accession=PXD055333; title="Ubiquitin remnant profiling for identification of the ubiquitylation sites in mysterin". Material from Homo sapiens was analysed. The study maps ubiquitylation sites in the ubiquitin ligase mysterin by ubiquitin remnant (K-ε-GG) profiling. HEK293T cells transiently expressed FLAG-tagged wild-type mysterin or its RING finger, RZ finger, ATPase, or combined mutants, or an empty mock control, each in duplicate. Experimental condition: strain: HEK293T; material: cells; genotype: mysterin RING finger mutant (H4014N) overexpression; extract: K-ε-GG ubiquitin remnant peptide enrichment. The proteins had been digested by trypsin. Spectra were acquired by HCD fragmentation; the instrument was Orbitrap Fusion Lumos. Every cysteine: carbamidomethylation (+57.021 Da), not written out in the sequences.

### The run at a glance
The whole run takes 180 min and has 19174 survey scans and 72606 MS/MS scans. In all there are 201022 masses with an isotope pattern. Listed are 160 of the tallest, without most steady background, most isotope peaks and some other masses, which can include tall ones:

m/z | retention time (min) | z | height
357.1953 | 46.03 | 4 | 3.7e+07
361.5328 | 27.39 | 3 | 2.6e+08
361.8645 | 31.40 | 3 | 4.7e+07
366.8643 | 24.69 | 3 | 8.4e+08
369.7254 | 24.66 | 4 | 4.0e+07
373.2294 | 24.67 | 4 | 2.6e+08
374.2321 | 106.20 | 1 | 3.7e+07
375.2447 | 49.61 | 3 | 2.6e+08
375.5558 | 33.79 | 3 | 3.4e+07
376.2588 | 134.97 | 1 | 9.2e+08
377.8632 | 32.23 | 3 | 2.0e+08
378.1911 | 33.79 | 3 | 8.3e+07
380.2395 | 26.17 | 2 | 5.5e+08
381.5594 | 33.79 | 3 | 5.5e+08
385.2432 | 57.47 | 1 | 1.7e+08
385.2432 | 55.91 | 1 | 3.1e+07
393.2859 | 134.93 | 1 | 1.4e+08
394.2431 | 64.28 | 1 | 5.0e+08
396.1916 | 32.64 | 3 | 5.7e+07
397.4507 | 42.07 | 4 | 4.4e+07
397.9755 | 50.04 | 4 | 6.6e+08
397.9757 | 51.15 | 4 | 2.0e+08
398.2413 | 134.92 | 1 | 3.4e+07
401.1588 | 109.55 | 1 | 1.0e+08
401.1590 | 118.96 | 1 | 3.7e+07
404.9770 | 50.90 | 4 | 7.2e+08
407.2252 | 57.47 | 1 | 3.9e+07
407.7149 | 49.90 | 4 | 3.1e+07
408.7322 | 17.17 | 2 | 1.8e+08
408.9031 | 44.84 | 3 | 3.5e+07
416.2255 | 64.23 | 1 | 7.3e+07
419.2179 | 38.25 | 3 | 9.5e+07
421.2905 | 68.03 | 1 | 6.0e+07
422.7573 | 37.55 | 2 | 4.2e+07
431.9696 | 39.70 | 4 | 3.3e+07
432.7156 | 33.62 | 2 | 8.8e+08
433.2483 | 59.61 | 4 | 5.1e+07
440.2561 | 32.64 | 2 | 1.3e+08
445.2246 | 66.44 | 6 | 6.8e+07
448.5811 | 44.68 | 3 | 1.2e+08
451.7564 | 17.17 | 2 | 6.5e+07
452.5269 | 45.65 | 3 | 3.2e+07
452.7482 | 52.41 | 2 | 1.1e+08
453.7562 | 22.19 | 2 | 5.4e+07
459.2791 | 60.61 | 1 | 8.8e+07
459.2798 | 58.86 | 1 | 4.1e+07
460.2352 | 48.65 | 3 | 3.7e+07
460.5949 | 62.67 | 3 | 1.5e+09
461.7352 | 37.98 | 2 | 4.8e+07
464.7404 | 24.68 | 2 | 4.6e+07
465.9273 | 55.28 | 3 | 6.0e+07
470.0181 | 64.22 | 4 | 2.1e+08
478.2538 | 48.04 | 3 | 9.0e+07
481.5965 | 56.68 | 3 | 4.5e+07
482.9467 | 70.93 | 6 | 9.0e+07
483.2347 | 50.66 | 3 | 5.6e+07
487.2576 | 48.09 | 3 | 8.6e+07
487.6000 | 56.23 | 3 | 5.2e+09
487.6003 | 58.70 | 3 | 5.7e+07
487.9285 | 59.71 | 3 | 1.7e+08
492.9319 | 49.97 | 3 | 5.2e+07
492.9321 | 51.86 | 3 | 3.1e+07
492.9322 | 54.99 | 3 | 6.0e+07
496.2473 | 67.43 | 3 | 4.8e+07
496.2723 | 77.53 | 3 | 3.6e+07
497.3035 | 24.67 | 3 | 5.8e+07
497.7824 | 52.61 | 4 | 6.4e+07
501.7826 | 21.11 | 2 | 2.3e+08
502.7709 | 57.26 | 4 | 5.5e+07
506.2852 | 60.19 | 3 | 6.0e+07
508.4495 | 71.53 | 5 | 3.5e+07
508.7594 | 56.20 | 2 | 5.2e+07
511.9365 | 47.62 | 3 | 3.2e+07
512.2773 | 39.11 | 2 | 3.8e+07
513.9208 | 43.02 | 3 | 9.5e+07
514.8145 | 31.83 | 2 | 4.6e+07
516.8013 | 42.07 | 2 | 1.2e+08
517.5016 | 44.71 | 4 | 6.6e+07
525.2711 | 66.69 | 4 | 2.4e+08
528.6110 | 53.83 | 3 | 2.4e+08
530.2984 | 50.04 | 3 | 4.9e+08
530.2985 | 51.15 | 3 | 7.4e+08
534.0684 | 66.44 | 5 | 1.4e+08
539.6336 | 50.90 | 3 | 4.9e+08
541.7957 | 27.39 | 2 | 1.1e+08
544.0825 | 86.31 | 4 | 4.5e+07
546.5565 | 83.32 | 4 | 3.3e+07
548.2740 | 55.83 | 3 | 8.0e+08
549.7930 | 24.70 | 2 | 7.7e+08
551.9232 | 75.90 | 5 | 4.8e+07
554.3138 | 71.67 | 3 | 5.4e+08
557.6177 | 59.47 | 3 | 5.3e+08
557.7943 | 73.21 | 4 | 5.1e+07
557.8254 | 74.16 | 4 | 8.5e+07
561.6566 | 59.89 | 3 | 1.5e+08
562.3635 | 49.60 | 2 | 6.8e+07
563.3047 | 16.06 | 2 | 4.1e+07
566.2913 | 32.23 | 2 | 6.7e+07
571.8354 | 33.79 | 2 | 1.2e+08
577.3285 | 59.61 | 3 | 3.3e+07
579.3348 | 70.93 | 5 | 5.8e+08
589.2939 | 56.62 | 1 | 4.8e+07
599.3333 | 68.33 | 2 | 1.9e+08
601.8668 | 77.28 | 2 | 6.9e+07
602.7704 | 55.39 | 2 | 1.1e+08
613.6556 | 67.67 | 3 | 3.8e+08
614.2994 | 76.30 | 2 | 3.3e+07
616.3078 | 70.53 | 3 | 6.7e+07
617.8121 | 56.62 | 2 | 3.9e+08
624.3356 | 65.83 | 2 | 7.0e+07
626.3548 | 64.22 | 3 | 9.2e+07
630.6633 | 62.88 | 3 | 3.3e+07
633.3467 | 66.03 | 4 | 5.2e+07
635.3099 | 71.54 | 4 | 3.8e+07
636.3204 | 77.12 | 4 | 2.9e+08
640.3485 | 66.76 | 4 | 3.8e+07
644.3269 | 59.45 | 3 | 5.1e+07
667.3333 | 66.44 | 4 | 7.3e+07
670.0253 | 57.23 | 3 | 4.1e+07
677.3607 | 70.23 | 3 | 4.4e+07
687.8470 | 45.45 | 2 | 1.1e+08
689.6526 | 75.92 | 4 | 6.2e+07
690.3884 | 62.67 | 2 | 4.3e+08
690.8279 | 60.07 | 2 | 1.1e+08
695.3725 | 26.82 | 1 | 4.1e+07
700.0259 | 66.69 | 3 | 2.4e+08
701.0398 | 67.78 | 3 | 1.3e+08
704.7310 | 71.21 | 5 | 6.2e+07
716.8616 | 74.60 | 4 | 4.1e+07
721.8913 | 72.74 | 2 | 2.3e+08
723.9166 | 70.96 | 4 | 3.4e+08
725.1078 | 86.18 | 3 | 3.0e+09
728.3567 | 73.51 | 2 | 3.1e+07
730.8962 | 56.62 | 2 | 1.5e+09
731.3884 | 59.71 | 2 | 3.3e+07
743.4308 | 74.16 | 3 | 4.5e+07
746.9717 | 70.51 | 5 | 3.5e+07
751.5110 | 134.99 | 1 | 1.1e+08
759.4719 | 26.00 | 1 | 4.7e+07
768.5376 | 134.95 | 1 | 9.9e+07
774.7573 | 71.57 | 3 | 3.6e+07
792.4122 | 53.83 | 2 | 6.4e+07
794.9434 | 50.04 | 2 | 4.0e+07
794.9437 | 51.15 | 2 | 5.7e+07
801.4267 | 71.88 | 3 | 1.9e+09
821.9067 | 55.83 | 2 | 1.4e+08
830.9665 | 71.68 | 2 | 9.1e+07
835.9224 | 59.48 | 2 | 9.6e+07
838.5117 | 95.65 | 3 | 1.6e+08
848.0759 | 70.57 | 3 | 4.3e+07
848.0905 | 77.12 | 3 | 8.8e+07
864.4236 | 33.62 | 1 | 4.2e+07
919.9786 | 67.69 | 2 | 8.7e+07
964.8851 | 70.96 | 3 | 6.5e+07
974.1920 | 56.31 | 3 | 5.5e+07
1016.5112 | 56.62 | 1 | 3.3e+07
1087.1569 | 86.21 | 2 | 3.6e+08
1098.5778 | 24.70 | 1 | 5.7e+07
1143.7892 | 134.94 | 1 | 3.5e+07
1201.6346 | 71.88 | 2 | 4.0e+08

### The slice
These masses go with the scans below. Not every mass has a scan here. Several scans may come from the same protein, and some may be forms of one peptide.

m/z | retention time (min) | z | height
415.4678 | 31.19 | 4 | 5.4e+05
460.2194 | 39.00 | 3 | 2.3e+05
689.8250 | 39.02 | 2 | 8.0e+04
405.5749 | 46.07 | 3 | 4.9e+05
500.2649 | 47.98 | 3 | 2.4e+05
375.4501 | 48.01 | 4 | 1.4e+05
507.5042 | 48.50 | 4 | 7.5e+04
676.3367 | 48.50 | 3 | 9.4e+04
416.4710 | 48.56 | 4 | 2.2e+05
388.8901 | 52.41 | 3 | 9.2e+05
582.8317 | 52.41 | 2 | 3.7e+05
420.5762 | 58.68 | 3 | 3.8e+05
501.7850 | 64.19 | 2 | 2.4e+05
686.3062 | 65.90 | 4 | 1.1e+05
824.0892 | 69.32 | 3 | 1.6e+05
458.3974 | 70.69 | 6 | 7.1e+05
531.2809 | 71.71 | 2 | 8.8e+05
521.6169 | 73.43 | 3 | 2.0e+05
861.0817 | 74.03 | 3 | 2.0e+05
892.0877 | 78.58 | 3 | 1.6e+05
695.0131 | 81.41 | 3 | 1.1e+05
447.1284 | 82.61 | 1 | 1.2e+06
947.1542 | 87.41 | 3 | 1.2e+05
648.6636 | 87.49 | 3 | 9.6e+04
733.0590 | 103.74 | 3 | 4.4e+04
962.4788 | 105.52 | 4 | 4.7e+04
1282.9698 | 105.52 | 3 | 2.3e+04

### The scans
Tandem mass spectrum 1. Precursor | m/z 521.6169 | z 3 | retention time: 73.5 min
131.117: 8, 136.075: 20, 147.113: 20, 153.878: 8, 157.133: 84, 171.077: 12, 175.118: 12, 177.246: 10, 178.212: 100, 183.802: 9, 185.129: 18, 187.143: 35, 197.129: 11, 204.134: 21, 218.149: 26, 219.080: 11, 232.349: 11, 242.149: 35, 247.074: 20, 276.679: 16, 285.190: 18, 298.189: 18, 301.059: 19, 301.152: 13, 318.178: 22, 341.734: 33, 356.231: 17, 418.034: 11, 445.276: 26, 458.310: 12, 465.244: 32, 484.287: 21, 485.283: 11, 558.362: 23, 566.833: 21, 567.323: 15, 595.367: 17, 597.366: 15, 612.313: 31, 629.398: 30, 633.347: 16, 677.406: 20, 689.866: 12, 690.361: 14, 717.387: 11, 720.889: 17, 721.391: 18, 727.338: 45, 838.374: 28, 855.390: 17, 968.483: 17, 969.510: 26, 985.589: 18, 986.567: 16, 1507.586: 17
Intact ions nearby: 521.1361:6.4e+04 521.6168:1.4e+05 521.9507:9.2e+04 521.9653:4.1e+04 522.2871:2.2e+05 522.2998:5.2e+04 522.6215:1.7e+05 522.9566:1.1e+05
Possible peptides:
* AIDMFNK[+114.0429]AINLAK (0.99)
Protein: Mitochondrial import receptor subunit TOM70 (TOMM70, O94826)
Fragment matches:
157.133 a2
629.398 y6
445.276 y4
218.149 y2
558.362 y5
566.833 y9 2+
147.113 y1
985.589 y8
185.129 b2
690.361 y11 2+ isotope
689.866 y11 2+

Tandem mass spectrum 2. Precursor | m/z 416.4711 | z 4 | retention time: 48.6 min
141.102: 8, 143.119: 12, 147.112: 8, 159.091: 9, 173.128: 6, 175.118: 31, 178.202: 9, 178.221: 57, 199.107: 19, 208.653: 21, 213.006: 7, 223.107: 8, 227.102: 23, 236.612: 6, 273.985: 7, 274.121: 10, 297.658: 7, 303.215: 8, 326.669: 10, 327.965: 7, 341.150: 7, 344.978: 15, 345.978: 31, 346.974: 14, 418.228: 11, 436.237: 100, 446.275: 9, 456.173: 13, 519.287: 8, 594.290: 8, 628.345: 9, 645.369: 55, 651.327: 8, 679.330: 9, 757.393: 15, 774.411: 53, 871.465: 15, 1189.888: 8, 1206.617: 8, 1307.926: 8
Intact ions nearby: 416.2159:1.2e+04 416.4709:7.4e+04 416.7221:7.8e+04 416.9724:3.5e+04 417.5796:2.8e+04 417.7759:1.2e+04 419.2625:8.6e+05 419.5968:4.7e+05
Possible peptides:
* LCK[+114.0429]YLPENDLKR (0.99)
Protein: Serine/threonine-protein phosphatase 6 catalytic subunit (PPP6C, O00743)
Fragment matches:
436.237 y7 2+
645.369 y5
774.411 y6
175.118 y1
227.102 internal PE
208.653 y3 2+
199.107 internal PE-CO
871.465 y7
757.393 y6-NH3
456.173 internal PEND
274.121 b2
679.330 b4
628.345 y5-NH3
651.327 a4
303.215 y2

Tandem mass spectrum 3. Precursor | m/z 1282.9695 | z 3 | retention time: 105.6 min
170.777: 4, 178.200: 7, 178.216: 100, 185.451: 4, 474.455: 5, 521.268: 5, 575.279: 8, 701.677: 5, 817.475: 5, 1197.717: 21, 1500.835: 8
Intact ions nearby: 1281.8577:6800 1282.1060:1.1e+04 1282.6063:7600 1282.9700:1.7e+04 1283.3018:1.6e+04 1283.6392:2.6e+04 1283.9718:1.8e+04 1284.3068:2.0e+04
Possible peptides:
* INEAFIEMATTEDAQAAVDYYTTTPALVFGK[+114.0429]PVR (0.60)
Protein: Matrin-3 (MATR3, P43243), if the peptide is right
Fragment matches:
1197.717 y10
1500.835 y13
575.279 b5
817.475 y6

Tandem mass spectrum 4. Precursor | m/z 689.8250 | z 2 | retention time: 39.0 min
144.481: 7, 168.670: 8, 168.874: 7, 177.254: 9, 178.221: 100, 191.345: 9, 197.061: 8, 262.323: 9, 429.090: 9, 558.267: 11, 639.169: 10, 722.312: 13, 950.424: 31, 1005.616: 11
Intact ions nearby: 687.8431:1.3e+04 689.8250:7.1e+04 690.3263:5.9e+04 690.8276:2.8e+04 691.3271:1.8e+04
Possible peptides:
* WK[+114.0429]EVAQDCTK (0.90)
Protein: Mitochondrial import receptor subunit TOM70 (TOMM70, O94826)
Fragment matches:
950.424 y8
722.312 y6
558.267 b3

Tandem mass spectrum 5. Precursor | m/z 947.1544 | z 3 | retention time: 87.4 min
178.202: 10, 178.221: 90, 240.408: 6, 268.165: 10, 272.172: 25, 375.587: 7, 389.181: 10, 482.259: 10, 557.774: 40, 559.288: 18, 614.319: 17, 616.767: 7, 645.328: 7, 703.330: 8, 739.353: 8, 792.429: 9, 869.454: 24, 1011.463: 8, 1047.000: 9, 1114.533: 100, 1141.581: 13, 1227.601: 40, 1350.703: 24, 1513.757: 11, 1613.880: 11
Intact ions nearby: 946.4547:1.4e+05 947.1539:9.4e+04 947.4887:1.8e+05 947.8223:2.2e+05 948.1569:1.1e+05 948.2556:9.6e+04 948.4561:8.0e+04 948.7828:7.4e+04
Possible peptides:
* IGPYQPNVPVGIDYVIPK[+114.0429]TGFYCK (0.85)
* IGPYQPNVPVGIDYVIPKTGFYCK[+114.0429] (0.05)
These differ only in where the modification sits.
Protein: Matrin-3 (MATR3, P43243)
Fragment matches (top candidate):
1114.533 y8
557.774 y8 2+
1227.601 y9
869.454 b8
1350.703 b13
559.288 b5
614.319 y9 2+
1513.757 b14
389.181 internal PYQ
482.259 internal PVGID
268.165 b3
645.328 internal PVGIDY

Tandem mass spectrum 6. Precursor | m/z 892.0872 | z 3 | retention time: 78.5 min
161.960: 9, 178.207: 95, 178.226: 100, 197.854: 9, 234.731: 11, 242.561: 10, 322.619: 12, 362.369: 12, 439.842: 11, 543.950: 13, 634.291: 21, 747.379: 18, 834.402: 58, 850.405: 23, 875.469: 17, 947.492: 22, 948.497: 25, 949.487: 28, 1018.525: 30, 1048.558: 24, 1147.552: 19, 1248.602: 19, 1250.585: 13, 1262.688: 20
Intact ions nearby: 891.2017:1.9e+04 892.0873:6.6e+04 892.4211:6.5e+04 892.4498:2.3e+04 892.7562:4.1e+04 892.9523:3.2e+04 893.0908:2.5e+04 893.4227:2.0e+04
Possible peptides:
* AGK[+114.0429]YEQAIQCYTEAISLCPTEK (0.90)
Protein: Mitochondrial import receptor subunit TOM70 (TOMM70, O94826)
Fragment matches:
834.402 y7
1018.525 y9
948.497 y8 isotope
947.492 y8
634.291 y5
1147.552 y10
1248.602 y11
747.379 y6

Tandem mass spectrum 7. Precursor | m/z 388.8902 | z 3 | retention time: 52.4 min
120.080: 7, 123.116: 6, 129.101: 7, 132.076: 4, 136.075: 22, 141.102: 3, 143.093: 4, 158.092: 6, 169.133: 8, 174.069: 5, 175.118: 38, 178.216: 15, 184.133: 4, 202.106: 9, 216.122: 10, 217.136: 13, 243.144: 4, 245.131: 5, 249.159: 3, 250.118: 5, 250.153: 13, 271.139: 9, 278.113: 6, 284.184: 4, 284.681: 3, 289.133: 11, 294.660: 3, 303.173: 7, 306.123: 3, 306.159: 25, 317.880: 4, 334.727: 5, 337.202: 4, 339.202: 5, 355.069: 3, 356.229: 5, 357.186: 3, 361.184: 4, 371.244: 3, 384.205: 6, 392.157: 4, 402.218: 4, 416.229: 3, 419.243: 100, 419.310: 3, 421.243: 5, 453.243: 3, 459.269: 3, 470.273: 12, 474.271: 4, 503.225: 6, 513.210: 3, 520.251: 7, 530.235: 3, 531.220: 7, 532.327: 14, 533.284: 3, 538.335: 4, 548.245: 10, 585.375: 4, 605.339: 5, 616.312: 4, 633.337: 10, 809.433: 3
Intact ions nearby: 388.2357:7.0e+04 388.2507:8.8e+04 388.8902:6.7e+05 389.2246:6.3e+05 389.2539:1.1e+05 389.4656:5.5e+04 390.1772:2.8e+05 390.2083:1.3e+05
Possible peptides:
* IK[+114.0429]NYILMR (0.99)
Protein: Matrin-3 (MATR3, P43243)
Fragment matches:
419.243 y3
175.118 y1
306.159 y2
136.075 imm(Y)
532.327 y4
217.136 internal LM-CO
470.273 b3
289.133 y2-NH3
633.337 b4
520.251 internal K[+114.0429]NY
278.113 internal NY
158.092 y1-NH3
356.229 b2
250.118 internal NY-CO
605.339 a4
339.202 b2-NH3
245.131 internal LM
402.218 y3-NH3
616.312 b4-NH3
453.243 b3-NH3
357.186 internal K[+114.0429]N
809.433 y6

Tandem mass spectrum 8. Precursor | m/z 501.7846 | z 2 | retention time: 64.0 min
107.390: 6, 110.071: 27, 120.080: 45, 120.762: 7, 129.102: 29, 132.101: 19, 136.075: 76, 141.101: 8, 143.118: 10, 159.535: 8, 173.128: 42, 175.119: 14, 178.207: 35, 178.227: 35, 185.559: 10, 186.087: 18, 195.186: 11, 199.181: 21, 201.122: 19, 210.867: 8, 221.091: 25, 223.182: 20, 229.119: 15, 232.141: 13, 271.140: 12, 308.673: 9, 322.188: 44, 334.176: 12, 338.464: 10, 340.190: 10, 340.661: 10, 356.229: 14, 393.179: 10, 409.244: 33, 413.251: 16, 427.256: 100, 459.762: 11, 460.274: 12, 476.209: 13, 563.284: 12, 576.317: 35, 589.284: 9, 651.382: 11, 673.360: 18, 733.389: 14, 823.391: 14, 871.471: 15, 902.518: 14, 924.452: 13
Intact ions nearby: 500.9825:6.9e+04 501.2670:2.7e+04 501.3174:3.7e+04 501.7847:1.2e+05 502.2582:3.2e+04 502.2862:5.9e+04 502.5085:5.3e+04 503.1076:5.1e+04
Possible peptides:
* YGLK[+114.0429]PPTL (0.98)
Protein: Mitochondrial import receptor subunit TOM70 (TOMM70, O94826)
Fragment matches:
427.256 y4
136.075 imm(Y)
576.317 b4
409.244 y4-H2O
221.091 b2
132.101 y1
673.360 b5
413.251 internal GLK[+114.0429]
871.471 b7
334.176 b3
651.382 y5-H2O

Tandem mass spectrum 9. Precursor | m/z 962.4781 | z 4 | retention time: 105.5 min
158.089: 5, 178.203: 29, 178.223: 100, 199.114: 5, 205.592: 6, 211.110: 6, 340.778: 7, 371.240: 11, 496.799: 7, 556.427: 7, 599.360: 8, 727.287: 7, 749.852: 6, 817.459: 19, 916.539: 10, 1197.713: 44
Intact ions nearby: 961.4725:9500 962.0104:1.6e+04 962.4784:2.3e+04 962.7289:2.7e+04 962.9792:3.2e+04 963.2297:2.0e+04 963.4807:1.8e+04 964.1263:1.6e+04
Possible peptides:
* INEAFIEMATTEDAQAAVDYYTTTPALVFGK[+114.0429]PVR (0.60)
Protein: Matrin-3 (MATR3, P43243), if the peptide is right
Fragment matches:
1197.713 y10
371.240 y3
916.539 y7
599.360 y10 2+
211.110 b2-NH3

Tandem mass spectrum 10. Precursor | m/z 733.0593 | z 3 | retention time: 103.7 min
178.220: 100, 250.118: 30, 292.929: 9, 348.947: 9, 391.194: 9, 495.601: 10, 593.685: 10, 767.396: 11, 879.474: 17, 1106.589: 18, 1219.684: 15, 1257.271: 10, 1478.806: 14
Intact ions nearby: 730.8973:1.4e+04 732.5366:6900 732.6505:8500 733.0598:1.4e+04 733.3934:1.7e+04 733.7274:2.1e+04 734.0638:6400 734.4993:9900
Possible peptides:
* NYLNTLSTALNILEK[+114.0429]YGR (0.90)
Protein: E3 ubiquitin-protein ligase RNF31 (RNF31, Q96EP0)
Fragment matches:
250.118 a2
1106.589 y8
879.474 y6
1219.684 y9
1478.806 y12
391.194 b3

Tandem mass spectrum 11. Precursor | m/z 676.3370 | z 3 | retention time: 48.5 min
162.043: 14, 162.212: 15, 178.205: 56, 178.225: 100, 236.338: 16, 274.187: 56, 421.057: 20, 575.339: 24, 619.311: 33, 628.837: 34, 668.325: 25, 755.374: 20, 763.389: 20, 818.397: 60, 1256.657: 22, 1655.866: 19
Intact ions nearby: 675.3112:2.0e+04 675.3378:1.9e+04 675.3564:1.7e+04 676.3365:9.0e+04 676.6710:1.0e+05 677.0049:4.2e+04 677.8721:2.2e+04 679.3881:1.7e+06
Possible peptides:
* GNTFVHDPK[+114.0429]VAQETDVR (0.90)
Protein: DNA repair protein RAD50 (RAD50, Q92878)
Fragment matches:
818.397 y7
274.187 y2
628.837 y10 2+
619.311 y5
1256.657 y10

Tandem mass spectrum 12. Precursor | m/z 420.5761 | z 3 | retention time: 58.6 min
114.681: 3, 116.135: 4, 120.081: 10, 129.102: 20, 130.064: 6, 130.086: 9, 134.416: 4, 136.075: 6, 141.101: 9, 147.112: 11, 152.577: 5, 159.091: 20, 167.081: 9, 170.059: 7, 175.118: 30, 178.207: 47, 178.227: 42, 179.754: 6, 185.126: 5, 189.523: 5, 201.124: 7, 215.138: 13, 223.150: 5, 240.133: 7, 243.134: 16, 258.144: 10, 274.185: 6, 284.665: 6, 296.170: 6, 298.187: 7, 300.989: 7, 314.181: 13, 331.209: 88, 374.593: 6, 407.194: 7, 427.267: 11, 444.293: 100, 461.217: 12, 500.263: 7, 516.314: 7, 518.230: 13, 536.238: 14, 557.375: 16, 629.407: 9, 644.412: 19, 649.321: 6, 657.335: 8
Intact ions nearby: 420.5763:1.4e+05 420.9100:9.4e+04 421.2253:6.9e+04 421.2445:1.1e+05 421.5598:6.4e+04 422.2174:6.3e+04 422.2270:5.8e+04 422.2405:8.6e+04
Possible peptides:
* IEK[+114.0429]MSILGVR (0.99)
Protein: DNA repair protein RAD50 (RAD50, Q92878)
Fragment matches:
444.293 y4
331.209 y3
175.118 y1
644.412 y6
557.375 y5
243.134 b2
215.138 a2
314.181 y3-NH3
461.217 internal K[+114.0429]MS
427.267 y4-NH3
201.124 internal SI
274.185 y2

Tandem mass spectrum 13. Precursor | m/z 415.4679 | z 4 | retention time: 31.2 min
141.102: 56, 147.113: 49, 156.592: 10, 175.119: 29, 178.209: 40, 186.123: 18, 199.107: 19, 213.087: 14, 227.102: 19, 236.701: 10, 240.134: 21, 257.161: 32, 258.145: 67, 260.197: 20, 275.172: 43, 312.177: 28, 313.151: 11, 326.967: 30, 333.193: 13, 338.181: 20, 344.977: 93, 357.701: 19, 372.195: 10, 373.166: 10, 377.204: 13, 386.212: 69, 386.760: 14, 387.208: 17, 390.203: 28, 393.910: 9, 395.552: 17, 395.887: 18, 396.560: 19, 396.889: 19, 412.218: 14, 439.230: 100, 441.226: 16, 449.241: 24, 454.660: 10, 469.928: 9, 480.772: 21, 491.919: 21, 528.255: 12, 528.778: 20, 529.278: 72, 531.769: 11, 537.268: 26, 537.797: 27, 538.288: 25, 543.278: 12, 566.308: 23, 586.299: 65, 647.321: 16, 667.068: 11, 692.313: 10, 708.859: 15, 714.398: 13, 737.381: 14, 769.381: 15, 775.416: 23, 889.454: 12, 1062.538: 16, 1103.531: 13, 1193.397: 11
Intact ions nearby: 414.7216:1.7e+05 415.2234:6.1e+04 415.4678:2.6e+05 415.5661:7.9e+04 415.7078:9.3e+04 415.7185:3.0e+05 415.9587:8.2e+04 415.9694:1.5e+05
Possible peptides:
* KPEGKPDQK[+114.0429]FDQK (0.75)
* K[+114.0429]PEGKPDQKFDQK (0.10)
These differ only in where the modification sits.
Protein: Matrin-3 (MATR3, P43243)
Fragment matches (top candidate):
258.145 y2-NH3
147.113 y1
275.172 y2
257.161 y2-H2O
390.203 y3
537.268 y4
412.218 b4
889.454 y6-H2O
373.166 y3-NH3
372.195 y3-H2O

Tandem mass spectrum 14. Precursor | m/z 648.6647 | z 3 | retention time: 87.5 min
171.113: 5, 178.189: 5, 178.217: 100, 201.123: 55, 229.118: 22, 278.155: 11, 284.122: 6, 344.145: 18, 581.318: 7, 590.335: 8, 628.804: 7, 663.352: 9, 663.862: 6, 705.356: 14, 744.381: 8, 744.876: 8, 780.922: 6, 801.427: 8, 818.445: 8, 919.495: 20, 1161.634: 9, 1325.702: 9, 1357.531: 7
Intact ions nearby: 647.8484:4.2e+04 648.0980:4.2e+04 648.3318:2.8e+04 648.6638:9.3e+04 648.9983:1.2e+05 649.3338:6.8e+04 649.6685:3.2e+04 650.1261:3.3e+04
Possible peptides:
* DLDIYYK[+114.0429]TLDQAIMK (0.99)
Protein: DNA repair protein RAD50 (RAD50, Q92878)
Fragment matches:
201.123 a2
229.118 b2
919.495 y8
344.145 b3
705.356 y6
278.155 y2
1161.634 y9
590.335 y5
818.445 y7
801.427 y7-NH3
744.381 y11 2+
581.318 y9 2+

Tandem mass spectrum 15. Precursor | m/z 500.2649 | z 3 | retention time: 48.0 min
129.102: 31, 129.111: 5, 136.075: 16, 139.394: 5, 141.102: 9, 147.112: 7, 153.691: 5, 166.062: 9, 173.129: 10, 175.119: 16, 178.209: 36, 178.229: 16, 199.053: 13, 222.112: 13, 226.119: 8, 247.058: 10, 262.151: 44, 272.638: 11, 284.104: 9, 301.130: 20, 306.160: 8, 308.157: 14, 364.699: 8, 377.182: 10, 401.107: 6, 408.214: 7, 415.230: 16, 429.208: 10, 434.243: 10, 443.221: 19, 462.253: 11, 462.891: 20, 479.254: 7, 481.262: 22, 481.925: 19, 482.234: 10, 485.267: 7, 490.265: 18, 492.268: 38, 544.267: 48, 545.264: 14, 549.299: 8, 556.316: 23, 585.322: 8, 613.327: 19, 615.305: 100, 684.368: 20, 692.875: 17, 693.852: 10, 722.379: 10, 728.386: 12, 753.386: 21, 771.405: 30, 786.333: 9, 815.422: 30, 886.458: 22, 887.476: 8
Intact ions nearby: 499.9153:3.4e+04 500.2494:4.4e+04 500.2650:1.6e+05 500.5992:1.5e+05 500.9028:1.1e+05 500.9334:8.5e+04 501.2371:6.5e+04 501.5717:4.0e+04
Possible peptides:
* K[+114.0429]GEIAASIATHMR (0.99)
Protein: Protein SCO1 homolog, mitochondrial (SCO1, O75880)
Fragment matches:
615.305 y5
544.267 y4
815.422 y7
771.405 b7
886.458 y8
753.386 b7-H2O
684.368 b6
613.327 b5
443.221 y3
175.119 y1
308.157 y5 2+
222.112 y3 2+
728.386 y6
272.638 y4 2+
429.208 b3
364.699 y6 2+
306.160 y2
479.254 y9 2+
408.214 y7 2+

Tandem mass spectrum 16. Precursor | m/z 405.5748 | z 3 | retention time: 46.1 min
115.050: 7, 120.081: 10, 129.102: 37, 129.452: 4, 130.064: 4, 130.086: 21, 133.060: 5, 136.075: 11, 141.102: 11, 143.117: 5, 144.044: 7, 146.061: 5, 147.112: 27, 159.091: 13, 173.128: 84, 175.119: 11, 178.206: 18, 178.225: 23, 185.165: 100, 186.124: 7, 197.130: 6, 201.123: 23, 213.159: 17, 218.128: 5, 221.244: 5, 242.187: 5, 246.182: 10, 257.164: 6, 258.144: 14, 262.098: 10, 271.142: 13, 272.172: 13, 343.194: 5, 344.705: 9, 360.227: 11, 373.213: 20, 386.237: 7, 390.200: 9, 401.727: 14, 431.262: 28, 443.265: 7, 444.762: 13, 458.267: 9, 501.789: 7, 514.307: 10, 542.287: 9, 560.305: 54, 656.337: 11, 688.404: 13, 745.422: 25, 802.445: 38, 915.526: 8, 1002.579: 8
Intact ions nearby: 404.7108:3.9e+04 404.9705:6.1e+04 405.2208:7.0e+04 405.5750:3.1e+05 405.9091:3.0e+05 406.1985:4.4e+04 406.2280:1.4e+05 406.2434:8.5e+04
Possible peptides:
* VISLK[+114.0429]EANVK (0.99)
Protein: Mitochondrial import receptor subunit TOM70 (TOMM70, O94826)
Fragment matches:
185.165 a2
173.128 internal IS-CO
560.305 y5
802.445 y6
129.102 y1-H2O
431.262 y4
147.112 y1
201.123 internal IS
130.086 y1-NH3
213.159 b2
401.727 y6 2+
360.227 y3
246.182 y2
542.287 y5-H2O
458.267 y7 2+
915.526 y7
443.265 internal SLK[+114.0429]
501.789 y8 2+
343.194 y3-NH3

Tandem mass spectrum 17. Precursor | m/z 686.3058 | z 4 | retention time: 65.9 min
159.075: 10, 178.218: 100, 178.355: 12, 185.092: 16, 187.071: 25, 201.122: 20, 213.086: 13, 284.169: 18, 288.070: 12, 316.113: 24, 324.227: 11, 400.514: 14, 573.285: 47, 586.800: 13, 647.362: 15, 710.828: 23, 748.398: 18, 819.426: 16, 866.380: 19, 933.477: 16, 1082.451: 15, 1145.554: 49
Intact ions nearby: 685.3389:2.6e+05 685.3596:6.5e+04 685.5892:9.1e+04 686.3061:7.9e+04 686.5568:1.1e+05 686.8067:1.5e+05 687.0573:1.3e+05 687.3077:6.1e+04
Possible peptides:
* ADEMYDK[+114.0429]CIDLEPDNATTYVHK (0.90)
Protein: Mitochondrial import receptor subunit TOM70 (TOMM70, O94826)
Fragment matches:
1145.554 y10
573.285 y10 2+
187.071 b2
316.113 b3
284.169 y2
748.398 y6
819.426 y7
933.477 y8
185.092 internal PD-CO
213.086 internal PD
159.075 a2

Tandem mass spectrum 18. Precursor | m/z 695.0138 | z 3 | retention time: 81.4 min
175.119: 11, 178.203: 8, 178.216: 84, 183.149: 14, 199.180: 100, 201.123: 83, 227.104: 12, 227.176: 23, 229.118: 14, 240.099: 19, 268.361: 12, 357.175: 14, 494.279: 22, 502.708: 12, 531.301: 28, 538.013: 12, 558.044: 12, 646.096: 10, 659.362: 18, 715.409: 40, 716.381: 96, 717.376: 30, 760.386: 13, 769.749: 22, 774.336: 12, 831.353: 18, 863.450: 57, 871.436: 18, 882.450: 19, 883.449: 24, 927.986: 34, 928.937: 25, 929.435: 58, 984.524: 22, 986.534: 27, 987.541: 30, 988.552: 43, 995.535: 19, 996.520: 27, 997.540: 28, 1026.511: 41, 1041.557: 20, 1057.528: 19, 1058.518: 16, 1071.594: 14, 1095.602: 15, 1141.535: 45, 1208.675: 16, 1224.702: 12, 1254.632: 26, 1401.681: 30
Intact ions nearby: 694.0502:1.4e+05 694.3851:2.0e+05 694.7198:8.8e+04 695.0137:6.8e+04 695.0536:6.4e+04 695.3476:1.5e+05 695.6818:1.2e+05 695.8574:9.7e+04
Possible peptides:
* LIGPDGEFLDYFGQNK[+114.0429]R (0.99)
Protein: Protein SCO1 homolog, mitochondrial (SCO1, O75880)
Fragment matches:
199.180 a2
716.381 y5
863.450 y6
1141.535 y8
1026.511 y7
1401.681 y10
531.301 y3
1254.632 y9
928.937 y15 2+
227.176 b2
1057.528 b10
659.362 y4
175.119 y1

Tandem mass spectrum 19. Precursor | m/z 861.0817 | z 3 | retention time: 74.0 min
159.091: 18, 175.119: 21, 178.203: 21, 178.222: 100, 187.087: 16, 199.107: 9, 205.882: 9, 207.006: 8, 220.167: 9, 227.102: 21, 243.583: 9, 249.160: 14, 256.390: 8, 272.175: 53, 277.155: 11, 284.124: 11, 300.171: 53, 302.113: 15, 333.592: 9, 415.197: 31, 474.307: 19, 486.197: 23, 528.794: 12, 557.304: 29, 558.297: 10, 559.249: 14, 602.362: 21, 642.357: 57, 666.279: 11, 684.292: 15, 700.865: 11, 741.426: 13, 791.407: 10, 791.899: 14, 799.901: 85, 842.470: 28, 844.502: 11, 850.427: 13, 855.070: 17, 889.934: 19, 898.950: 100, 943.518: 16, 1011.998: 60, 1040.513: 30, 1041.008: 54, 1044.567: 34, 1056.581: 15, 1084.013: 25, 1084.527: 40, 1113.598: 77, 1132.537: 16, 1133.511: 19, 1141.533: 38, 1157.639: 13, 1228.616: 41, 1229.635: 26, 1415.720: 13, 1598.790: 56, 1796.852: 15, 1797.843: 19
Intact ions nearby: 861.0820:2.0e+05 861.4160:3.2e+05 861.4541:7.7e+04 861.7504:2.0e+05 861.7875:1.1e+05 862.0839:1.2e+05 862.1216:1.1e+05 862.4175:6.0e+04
Possible peptides:
* LWDSGPEPTPSWDGPDK[+114.0429]QSLVR (0.99)
Protein: E3 ubiquitin-protein ligase RNF31 (RNF31, Q96EP0)
Fragment matches:
898.950 y15 2+
799.901 y13 2+
1113.598 y9
1011.998 y17 2+
1598.790 y13
1041.008 y18 2+ isotope
300.171 b2
272.175 a2
1141.533 y20 2+
415.197 b3
1040.513 y18 2+
557.304 y9 2+
486.197 internal PSWD
227.102 internal PE
175.119 y1
602.362 y5
474.307 y4
159.091 imm(W)
1132.537 y20-H2O 2+
302.113 internal WD
1056.581 y8
559.249 b5
850.427 y14 2+
528.794 y8 2+
284.124 internal GPE
844.502 y6
199.107 internal PT

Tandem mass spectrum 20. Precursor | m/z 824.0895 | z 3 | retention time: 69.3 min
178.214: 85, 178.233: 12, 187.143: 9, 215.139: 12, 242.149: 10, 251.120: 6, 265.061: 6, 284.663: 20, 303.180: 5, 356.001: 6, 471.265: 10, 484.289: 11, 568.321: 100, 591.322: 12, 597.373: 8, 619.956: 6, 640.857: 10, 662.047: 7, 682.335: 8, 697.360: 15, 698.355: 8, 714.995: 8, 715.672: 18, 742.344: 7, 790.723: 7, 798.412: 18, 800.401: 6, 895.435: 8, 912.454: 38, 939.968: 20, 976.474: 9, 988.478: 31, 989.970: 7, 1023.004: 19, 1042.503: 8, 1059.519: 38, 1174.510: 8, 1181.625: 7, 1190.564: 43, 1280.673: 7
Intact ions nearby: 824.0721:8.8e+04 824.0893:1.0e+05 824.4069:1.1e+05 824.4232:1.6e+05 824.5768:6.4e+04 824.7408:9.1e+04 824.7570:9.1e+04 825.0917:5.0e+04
Possible peptides:
* LQK[+114.0429]LLQDNNVMFNTEPPAGAR (0.99)
Protein: E3 ubiquitin-protein ligase RNF31 (RNF31, Q96EP0)
Fragment matches:
568.321 y6
1190.564 y11
1059.519 y10
912.454 y9
284.663 y6 2+
798.412 y8
697.360 y7
591.322 b9 2+
484.289 b3
242.149 b2
640.857 b10 2+
471.265 y5
895.435 y9-NH3
1042.503 y10-NH3
597.373 b4
1181.625 b9
1280.673 b10
303.180 y3

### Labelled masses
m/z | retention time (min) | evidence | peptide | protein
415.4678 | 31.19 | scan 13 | KPEGKPDQK[+114.0429]FDQK (site uncertain) | MATR3
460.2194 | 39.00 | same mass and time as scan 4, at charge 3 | WK[+114.0429]EVAQDCTK | TOMM70
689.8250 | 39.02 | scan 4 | WK[+114.0429]EVAQDCTK | TOMM70
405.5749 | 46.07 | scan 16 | VISLK[+114.0429]EANVK | TOMM70
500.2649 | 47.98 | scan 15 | K[+114.0429]GEIAASIATHMR | SCO1
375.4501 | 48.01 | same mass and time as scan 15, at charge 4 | K[+114.0429]GEIAASIATHMR | SCO1
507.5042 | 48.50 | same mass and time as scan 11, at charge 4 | GNTFVHDPK[+114.0429]VAQETDVR | RAD50
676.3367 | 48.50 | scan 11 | GNTFVHDPK[+114.0429]VAQETDVR | RAD50
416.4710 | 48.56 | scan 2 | LCK[+114.0429]YLPENDLKR | PPP6C
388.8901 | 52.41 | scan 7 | IK[+114.0429]NYILMR | MATR3
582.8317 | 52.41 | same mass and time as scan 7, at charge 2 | IK[+114.0429]NYILMR | MATR3
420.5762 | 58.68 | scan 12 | IEK[+114.0429]MSILGVR | RAD50
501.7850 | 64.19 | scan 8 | YGLK[+114.0429]PPTL | TOMM70
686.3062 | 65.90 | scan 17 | ADEMYDK[+114.0429]CIDLEPDNATTYVHK | TOMM70
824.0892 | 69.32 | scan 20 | LQK[+114.0429]LLQDNNVMFNTEPPAGAR | RNF31
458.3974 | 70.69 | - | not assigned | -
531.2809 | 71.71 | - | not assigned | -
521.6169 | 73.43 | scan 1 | AIDMFNK[+114.0429]AINLAK | TOMM70
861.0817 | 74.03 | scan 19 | LWDSGPEPTPSWDGPDK[+114.0429]QSLVR | RNF31
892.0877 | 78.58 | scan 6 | AGK[+114.0429]YEQAIQCYTEAISLCPTEK | TOMM70
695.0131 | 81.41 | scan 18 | LIGPDGEFLDYFGQNK[+114.0429]R | SCO1
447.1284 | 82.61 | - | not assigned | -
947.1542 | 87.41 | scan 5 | IGPYQPNVPVGIDYVIPK[+114.0429]TGFYCK (site uncertain) | MATR3
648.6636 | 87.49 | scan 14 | DLDIYYK[+114.0429]TLDQAIMK | RAD50
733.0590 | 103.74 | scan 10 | NYLNTLSTALNILEK[+114.0429]YGR | RNF31
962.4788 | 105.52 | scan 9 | INEAFIEMATTEDAQAAVDYYTTTPALVFGK[+114.0429]PVR (uncertain) | MATR3, if the peptide is right
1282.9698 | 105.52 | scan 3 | INEAFIEMATTEDAQAAVDYYTTTPALVFGK[+114.0429]PVR (uncertain) | MATR3, if the peptide is right

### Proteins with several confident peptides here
- Scans 1, 4, 6, 8, 16 and 17: 6 peptides of Mitochondrial import receptor subunit TOM70 (TOMM70, O94826). These scans cover residues 127-148, 169-178, 355-364, 495-516, 564-576 and 601-608 of its 608 residues.
- Scans 5, 7 and 13: 3 peptides of Matrin-3 (MATR3, P43243). These scans cover residues 479-491, 523-530 and 781-804 of its 847 residues. Scans 3 and 9 may belong here too.
- Scans 10, 19 and 20: 3 peptides of E3 ubiquitin-protein ligase RNF31 (RNF31, Q96EP0). These scans cover residues 67-84, 624-645 and 942-962 of its 1072 residues.
- Scans 11, 12 and 14: 3 peptides of DNA repair protein RAD50 (RAD50, Q92878). These scans cover residues 4-13, 63-79 and 1120-1134 of its 1312 residues.
- Scans 15 and 18: 2 peptides of Protein SCO1 homolog, mitochondrial (SCO1, O75880). These scans cover residues 266-295 of its 301 residues.